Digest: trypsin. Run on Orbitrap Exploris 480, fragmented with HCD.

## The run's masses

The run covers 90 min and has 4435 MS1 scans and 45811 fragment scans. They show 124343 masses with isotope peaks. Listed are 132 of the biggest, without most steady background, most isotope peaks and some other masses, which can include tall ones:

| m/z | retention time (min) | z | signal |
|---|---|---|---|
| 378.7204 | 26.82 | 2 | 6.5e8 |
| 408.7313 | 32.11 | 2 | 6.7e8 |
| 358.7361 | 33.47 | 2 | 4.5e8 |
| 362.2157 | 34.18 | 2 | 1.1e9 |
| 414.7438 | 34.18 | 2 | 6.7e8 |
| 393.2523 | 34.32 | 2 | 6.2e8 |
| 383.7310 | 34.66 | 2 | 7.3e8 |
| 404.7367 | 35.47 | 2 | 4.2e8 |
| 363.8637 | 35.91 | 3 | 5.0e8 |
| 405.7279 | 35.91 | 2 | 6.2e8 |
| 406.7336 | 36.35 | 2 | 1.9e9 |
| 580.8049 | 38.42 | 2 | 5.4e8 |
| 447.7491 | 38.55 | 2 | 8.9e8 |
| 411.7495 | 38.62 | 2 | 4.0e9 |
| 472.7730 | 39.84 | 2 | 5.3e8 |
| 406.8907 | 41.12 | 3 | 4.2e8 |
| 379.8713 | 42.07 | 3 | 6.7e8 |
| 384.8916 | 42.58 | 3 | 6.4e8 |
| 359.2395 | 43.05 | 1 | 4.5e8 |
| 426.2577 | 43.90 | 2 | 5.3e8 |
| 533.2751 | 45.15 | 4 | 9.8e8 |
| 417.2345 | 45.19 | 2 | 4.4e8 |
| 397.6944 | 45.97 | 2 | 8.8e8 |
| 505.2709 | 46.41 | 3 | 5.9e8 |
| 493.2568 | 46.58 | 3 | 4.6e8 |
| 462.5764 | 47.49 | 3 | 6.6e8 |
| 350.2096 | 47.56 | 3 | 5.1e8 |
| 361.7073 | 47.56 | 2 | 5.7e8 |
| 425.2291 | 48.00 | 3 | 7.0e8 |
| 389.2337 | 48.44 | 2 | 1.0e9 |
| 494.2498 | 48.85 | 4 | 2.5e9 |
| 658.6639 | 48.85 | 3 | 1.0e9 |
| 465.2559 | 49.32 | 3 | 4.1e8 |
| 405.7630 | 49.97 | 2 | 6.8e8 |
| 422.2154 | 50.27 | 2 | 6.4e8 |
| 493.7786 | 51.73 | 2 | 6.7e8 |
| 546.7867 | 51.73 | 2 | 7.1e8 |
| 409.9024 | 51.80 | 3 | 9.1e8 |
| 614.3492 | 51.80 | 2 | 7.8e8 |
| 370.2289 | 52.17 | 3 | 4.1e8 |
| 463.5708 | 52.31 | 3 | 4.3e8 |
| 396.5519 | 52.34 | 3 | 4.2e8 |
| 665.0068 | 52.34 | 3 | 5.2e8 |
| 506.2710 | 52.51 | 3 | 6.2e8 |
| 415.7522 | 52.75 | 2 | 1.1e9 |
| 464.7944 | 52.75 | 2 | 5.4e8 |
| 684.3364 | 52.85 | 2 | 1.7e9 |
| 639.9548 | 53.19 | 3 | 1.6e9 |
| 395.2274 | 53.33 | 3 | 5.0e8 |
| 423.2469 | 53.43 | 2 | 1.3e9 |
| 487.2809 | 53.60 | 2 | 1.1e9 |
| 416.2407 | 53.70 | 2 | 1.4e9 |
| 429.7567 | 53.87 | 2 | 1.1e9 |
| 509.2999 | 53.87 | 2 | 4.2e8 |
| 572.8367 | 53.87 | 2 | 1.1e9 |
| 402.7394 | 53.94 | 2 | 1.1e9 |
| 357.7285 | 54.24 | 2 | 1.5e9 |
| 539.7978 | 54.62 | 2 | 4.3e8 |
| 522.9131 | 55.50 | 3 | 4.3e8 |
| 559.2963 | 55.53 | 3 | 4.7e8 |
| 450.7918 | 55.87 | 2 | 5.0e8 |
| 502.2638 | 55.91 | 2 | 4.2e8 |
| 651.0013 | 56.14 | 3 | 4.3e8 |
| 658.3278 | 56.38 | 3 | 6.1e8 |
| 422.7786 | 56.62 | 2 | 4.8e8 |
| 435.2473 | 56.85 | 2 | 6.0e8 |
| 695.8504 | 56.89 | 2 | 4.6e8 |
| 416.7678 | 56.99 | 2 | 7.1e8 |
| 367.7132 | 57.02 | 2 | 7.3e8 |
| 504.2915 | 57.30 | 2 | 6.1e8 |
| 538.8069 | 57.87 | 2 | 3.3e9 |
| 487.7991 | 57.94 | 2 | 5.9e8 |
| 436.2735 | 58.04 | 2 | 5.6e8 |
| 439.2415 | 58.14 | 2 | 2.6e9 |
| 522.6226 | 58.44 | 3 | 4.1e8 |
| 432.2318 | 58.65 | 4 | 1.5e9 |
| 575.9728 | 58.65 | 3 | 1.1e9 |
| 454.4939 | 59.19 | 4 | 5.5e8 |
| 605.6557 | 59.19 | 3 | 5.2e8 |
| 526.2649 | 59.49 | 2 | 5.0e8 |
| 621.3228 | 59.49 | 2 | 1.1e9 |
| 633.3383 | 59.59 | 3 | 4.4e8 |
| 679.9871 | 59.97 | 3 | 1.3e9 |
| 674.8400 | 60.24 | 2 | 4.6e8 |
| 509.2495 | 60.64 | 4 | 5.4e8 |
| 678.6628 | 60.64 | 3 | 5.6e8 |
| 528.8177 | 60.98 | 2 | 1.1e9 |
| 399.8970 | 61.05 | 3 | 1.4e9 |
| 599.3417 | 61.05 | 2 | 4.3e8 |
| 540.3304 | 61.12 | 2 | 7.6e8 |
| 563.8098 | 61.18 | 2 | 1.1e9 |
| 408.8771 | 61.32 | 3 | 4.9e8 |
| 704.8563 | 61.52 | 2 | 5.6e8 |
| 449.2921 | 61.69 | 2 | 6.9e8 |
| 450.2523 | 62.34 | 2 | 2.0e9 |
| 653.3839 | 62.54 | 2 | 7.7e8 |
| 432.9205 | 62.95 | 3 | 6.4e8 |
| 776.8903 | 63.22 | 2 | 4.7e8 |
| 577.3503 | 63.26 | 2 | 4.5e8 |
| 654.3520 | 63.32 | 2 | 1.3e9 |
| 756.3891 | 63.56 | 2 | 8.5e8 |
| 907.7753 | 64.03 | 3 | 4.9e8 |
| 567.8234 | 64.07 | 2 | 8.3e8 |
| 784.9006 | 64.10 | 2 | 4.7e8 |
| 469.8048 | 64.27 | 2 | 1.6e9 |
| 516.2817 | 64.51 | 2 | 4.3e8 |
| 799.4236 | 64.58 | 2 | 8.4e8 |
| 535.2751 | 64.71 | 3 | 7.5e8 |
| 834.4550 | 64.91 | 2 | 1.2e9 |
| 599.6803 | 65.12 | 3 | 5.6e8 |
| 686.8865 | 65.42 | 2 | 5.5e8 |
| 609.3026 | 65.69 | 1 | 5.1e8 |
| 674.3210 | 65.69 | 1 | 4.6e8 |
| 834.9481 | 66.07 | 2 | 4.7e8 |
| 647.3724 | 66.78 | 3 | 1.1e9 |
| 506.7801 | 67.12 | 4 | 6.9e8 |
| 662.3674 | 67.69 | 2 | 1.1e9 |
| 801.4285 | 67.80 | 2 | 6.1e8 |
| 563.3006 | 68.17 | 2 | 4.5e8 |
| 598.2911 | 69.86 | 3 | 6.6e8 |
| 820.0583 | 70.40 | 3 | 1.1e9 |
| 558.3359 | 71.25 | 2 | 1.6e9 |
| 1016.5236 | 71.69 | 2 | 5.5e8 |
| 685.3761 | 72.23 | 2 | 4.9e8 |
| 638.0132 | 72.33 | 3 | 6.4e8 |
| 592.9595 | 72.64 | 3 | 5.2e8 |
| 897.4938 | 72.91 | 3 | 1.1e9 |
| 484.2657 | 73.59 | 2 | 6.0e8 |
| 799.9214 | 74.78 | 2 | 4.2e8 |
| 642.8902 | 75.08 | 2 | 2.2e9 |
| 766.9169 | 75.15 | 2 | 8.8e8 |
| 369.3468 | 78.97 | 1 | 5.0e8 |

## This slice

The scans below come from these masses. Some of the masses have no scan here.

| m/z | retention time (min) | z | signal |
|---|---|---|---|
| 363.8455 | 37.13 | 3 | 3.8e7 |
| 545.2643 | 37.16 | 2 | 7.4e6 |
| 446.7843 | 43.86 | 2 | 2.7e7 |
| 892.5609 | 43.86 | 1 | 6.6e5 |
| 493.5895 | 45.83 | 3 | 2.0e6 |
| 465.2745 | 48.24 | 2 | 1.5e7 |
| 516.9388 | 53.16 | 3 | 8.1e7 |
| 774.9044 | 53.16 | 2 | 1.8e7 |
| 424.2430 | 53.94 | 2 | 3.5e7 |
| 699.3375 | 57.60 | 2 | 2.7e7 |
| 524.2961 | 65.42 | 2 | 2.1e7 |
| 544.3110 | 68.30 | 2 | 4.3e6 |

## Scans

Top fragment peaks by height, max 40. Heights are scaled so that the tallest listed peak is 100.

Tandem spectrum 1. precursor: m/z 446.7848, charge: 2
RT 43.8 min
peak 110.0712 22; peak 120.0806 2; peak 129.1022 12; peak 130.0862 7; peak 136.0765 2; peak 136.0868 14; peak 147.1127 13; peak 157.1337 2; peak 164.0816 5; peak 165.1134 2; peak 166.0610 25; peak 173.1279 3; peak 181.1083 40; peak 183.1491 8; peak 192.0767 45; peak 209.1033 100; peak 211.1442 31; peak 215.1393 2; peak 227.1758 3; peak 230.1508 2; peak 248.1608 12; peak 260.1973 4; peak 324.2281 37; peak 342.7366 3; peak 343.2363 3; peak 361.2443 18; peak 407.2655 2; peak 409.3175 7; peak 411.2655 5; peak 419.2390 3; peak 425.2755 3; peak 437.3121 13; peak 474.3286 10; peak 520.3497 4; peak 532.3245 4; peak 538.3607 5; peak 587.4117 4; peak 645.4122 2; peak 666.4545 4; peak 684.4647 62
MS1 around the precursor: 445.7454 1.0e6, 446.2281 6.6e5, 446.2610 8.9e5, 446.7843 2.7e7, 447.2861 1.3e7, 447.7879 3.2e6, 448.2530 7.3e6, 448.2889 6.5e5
Explained peaks: 110.0712 imm H, 129.1022 y1-H2O, 130.0862 y1-NH3, 147.1127 y1, 181.1083 a2, 183.1491 internal PL-CO, 209.1033 b2, 211.1442 internal PL, 215.1393 internal LT, 227.1758 internal LI, 230.1508 y2-H2O, 248.1608 y2, 324.2281 internal PLI, 342.7366 y6(2+), 343.2363 y3-H2O, 361.2443 y3, 411.2655 y7(2+), 419.2390 b4, 437.3121 internal PLIL, 474.3286 y4, 532.3245 b5, 538.3607 internal PLILT, 587.4117 y5, 645.4122 b6, 666.4545 y6-H2O, 684.4647 y6
Match: AHPLILTK - 0.99

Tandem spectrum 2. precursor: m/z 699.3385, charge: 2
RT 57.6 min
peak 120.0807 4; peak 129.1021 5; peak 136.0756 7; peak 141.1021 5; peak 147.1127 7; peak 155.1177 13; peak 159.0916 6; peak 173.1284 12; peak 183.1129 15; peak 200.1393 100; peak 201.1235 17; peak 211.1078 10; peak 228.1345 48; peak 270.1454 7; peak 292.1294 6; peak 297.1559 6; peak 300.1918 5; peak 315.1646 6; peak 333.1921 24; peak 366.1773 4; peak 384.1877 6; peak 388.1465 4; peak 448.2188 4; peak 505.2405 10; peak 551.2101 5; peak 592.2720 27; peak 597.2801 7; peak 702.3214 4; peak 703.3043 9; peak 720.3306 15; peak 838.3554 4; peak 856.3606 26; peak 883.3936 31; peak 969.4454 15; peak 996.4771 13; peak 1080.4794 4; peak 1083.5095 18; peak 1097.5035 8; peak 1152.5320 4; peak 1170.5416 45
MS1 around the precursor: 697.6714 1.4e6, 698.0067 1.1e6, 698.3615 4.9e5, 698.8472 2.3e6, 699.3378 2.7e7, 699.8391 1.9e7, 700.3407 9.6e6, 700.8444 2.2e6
Explained peaks: 129.1021 y1-H2O, 136.0756 imm Y, 147.1127 y1, 159.0916 imm W, 173.1284 internal LS-CO, 183.1129 internal LS-H2O, 200.1393 a2, 201.1235 internal LS, 211.1078 b2-NH3, 228.1345 b2, 292.1294 internal YQ, 297.1559 b3-H2O, 315.1646 b3, 333.1921 y2, 384.1877 b4-H2O, 388.1465 internal QSGD, 448.2188 y3, 505.2405 y4, 592.2720 y5, 702.3214 y6-H2O, 703.3043 y6-NH3, 720.3306 y6, 883.3936 y7, 996.4771 y8, 1083.5095 y9, 1152.5320 y10-H2O, 1170.5416 y10
Match: NLSSLYQSGDWK - 0.99

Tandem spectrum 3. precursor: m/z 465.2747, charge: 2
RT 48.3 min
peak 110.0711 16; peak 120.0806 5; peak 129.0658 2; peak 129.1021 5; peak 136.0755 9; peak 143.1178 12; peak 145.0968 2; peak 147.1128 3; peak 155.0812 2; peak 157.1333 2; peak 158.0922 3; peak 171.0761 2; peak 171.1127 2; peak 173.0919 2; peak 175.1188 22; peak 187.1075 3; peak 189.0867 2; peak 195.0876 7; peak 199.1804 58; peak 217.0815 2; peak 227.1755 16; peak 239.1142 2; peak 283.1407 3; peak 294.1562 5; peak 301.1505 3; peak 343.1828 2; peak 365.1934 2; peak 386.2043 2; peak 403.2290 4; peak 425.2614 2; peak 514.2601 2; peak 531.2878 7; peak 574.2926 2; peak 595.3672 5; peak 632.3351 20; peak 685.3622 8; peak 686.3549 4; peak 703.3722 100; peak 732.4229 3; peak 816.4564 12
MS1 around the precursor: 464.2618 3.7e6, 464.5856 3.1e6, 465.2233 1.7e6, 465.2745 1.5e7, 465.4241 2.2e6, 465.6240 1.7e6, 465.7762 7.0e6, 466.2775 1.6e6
Explained peaks: 145.0968 internal AT-CO, 155.0812 internal AT-H2O, 158.0922 y1-NH3, 173.0919 internal AT, 175.1188 y1, 199.1804 a2, 227.1755 b2, 283.1407 internal ATQ-H2O, 301.1505 internal ATQ, 343.1828 y6-H2O(2+), 386.2043 y3-NH3, 403.2290 y3, 514.2601 y4-NH3, 531.2878 y4, 632.3351 y5, 685.3622 y6-H2O, 703.3722 y6, 816.4564 y7
Match: LIATQLDR - 0.99

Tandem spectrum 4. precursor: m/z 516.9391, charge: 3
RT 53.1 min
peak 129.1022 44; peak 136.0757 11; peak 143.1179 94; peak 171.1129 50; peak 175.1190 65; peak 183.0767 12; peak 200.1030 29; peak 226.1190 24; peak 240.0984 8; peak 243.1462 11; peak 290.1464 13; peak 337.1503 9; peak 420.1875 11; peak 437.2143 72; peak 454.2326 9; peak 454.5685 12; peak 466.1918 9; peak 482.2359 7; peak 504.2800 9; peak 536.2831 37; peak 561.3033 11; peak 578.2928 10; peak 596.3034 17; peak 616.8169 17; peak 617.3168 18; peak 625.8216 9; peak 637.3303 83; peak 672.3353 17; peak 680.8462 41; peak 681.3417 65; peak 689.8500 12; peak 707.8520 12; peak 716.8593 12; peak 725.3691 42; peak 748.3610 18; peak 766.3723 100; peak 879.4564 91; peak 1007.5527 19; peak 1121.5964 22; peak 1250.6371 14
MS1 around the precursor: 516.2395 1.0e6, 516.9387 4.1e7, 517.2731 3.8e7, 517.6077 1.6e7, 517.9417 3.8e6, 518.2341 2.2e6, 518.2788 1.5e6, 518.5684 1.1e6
Explained peaks: 143.1179 a2, 171.1129 b2, 175.1190 y1, 200.1030 internal AQ, 243.1462 internal NK, 290.1464 y2, 420.1875 y3-NH3, 437.2143 y3, 504.2800 y8(2+), 536.2831 y4, 561.3033 y9(2+), 616.8169 y10-H2O(2+), 617.3168 y10-H2O(2+) isotope, 625.8216 y10(2+), 637.3303 y5, 680.8462 y11-H2O(2+), 681.3417 y11-NH3(2+), 689.8500 y11(2+), 716.8593 y12-NH3(2+), 725.3691 y12(2+), 748.3610 y6-H2O, 766.3723 y6, 879.4564 y7, 1007.5527 y8, 1121.5964 y9, 1250.6371 y10
Match: VAQENKLETVFDR - 0.99

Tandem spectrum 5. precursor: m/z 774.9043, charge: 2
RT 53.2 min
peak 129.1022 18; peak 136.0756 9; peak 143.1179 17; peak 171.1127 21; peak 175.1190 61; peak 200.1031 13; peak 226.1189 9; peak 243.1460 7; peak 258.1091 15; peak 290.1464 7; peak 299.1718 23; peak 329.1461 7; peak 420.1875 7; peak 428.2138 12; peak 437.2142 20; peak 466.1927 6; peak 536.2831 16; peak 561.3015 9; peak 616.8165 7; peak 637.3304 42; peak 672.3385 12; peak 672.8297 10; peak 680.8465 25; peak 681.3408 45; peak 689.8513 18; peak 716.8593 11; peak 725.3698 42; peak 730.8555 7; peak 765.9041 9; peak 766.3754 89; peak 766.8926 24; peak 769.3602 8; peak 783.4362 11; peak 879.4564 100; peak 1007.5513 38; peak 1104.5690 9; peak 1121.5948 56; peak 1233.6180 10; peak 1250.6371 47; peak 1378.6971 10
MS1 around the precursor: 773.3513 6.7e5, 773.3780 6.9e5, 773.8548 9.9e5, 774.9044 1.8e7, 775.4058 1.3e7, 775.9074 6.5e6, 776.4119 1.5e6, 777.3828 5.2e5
Same neutral mass as scan 4, at another charge and at about the same time. The peaks in common include that scan's y6, y7, y8, y9, y9(2+), y10, y11(2+) and y12(2+).
Explained peaks: 143.1179 a2, 171.1127 b2, 175.1190 y1, 200.1031 internal AQ, 243.1460 internal NK, 258.1091 internal QE, 290.1464 y2, 299.1718 b3, 329.1461 internal AQE, 420.1875 y3-NH3, 428.2138 b4, 437.2142 y3, 536.2831 y4, 561.3015 y9(2+), 616.8165 y10-H2O(2+), 637.3304 y5, 680.8465 y11-H2O(2+), 681.3408 y11-NH3(2+), 689.8513 y11(2+), 716.8593 y12-NH3(2+), 725.3698 y12(2+), 765.9041 prec-H2O(2+), 766.3754 y6, 783.4362 b7, 879.4564 y7, 1007.5513 y8, 1104.5690 y9-NH3, 1121.5948 y9, 1233.6180 y10-NH3, 1250.6371 y10, 1378.6971 y11
Match: VAQENKLETVFDR - 0.99

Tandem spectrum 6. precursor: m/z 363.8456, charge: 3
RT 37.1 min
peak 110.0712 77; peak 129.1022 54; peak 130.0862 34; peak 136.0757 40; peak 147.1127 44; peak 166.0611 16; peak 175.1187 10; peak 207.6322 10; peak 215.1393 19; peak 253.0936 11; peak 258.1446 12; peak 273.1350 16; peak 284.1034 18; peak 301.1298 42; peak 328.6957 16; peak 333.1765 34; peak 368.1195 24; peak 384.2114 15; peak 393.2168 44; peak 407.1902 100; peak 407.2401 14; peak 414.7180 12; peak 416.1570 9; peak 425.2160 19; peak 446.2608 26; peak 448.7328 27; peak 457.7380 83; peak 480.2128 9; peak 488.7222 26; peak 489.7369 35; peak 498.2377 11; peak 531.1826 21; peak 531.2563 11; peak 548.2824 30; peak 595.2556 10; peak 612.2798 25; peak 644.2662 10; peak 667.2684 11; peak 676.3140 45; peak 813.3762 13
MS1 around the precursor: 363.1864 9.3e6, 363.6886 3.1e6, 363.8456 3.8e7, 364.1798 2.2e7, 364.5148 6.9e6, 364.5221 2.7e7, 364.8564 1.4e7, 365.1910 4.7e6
Explained peaks: 110.0712 imm H, 129.1022 y1-H2O, 130.0862 y1-NH3, 136.0757 imm Y, 147.1127 y1, 253.0936 internal HD, 258.1446 y2-H2O, 273.1350 internal YH-CO, 301.1298 internal YH, 333.1765 y3, 368.1195 internal HDD, 407.1902 y7(2+), 416.1570 internal YHD, 446.2608 y4, 480.2128 y8-NH3(2+), 488.7222 y8(2+), 531.1826 internal YHDD, 644.2662 b5, 676.3140 y6, 813.3762 y7
Match: IYHDDLGEK - 0.99

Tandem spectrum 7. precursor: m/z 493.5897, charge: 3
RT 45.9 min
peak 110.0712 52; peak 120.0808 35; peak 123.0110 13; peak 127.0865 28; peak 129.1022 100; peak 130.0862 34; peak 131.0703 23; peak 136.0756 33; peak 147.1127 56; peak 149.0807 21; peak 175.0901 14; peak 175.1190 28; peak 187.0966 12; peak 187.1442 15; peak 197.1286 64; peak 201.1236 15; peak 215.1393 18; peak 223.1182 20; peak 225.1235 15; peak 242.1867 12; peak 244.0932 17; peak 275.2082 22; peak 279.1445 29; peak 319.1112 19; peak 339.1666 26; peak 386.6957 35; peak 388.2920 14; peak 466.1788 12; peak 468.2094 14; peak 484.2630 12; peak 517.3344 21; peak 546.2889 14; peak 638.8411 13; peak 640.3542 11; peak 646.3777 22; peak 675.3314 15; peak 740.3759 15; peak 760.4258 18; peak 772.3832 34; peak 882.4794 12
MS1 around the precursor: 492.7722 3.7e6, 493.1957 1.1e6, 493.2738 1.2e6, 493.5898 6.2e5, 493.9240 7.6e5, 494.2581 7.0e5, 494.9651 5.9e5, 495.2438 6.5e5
Explained peaks: none made
Match: not identified

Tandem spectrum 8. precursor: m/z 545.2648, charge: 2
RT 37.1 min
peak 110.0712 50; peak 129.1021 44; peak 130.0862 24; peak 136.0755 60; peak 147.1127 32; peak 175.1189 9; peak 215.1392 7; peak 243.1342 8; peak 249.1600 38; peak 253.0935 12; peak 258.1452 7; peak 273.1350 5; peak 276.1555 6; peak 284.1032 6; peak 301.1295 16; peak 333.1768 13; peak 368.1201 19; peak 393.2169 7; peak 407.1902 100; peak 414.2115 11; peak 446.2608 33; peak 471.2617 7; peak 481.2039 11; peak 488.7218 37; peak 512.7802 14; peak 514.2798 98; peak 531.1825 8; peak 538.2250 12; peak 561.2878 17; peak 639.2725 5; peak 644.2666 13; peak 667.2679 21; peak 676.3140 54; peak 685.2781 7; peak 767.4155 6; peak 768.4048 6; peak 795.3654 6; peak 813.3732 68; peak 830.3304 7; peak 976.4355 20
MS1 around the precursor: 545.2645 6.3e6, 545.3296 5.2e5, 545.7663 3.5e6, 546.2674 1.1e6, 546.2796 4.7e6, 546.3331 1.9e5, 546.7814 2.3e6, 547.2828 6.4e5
The same neutral mass as scan 6, in a different charge state and at about the same time. The peaks in common include that scan's b5, y1, y3, y4, y6, y7, y7(2+) and y8(2+).
Explained peaks: 110.0712 imm H, 129.1021 y1-H2O, 130.0862 y1-NH3, 136.0755 imm Y, 147.1127 y1, 249.1600 a2, 253.0935 internal HD, 258.1452 y2-H2O, 273.1350 internal YH-CO, 276.1555 y2, 301.1295 internal YH, 333.1768 y3, 368.1201 internal HDD, 407.1902 y7(2+), 414.2115 b3, 446.2608 y4, 481.2039 internal HDDL, 488.7218 y8(2+), 531.1825 internal YHDD, 561.2878 y5, 644.2666 b5, 676.3140 y6, 795.3654 y7-H2O, 813.3732 y7, 976.4355 y8
Match: IYHDDLGEK - 0.99

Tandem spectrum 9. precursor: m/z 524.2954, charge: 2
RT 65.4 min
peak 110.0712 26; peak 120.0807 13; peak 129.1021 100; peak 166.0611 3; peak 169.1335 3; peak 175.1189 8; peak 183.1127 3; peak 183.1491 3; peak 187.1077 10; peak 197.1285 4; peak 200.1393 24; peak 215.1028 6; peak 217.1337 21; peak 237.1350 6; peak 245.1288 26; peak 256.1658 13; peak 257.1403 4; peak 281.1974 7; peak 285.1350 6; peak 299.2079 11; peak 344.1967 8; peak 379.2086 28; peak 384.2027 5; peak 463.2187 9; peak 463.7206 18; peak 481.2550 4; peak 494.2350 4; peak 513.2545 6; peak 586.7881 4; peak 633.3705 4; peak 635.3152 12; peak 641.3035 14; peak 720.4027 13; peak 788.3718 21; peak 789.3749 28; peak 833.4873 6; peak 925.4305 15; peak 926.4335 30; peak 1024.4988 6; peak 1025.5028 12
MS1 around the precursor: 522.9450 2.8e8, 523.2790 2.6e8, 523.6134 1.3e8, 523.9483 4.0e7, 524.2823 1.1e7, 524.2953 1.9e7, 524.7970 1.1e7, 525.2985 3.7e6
Explained peaks: 120.0807 imm F, 175.1189 y1, 187.1077 a2, 215.1028 b2, 633.3705 y5, 720.4027 y6, 833.4873 y7
Match: DVISFTIPR - 0.90
Probable co-eluting peptide: AKVPFVHFFDGFR, charge 3, m/z 522.95; its peaks: 200.1393 b2, 299.2079 b3, 379.2086 y3, 494.2350 y4, 641.3035 y5, 788.3718 y6, 925.4305 y7, 1024.4988 y8

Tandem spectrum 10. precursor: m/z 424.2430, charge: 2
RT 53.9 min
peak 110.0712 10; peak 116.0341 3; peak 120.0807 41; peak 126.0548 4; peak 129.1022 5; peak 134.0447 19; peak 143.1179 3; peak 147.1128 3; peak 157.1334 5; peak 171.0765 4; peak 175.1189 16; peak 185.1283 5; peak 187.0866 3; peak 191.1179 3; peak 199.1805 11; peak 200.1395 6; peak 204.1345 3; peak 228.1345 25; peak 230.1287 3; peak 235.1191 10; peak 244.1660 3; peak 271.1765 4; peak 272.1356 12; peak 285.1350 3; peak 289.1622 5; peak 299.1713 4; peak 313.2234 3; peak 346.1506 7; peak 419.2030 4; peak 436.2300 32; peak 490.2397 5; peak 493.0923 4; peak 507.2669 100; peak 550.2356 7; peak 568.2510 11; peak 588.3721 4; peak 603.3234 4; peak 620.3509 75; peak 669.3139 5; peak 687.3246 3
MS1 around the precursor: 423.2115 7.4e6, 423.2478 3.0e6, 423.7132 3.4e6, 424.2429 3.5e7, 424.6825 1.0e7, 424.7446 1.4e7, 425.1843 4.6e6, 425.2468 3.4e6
Explained peaks: 120.0807 imm F, 157.1334 internal IA-CO, 175.1189 y1, 185.1283 internal IA, 200.1395 a3, 228.1345 b3, 272.1356 y2-NH3, 289.1622 y2, 419.2030 y3-NH3, 436.2300 y3, 490.2397 y4-NH3, 507.2669 y4, 603.3234 y5-NH3, 620.3509 y5
Match: GGIIAFNR - 0.99

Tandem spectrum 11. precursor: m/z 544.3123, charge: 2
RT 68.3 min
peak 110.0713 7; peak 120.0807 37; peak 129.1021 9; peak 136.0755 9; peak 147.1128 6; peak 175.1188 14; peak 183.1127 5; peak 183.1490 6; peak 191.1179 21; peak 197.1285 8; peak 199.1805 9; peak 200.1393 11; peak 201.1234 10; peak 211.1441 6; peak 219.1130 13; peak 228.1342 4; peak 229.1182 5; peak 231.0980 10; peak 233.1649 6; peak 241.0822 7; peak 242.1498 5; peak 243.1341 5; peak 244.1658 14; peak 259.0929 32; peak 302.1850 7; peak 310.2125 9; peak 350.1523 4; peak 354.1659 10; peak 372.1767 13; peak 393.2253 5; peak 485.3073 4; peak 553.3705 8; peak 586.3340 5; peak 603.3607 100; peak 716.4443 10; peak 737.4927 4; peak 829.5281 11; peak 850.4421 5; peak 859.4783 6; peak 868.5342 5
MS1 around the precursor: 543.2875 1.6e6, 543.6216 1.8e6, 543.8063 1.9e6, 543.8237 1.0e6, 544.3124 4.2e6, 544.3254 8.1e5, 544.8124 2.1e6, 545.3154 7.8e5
Explained peaks: 120.0807 imm F, 175.1188 y1, 183.1490 internal IP-CO, 191.1179 internal FA-CO, 211.1441 internal IP, 219.1130 internal FA, 231.0980 a2, 241.0822 b2-H2O, 243.1341 internal EL, 259.0929 b2, 302.1850 y5(2+), 354.1659 b3-H2O, 372.1767 b3, 393.2253 y3, 586.3340 y5-NH3, 603.3607 y5, 716.4443 y6, 829.5281 y7
Match: EELIPIFAR - 0.99

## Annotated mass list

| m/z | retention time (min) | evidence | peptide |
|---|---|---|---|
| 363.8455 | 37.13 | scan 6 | IYHDDLGEK |
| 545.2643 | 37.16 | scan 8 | IYHDDLGEK |
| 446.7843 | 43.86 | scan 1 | AHPLILTK |
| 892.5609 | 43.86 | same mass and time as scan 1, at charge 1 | AHPLILTK |
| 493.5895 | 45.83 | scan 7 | not assigned |
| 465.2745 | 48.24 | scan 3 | LIATQLDR |
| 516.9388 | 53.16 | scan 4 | VAQENKLETVFDR |
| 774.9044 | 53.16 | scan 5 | VAQENKLETVFDR |
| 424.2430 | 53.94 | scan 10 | GGIIAFNR |
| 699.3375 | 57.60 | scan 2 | NLSSLYQSGDWK |
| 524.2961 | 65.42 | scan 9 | DVISFTIPR |
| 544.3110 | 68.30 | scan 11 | EELIPIFAR |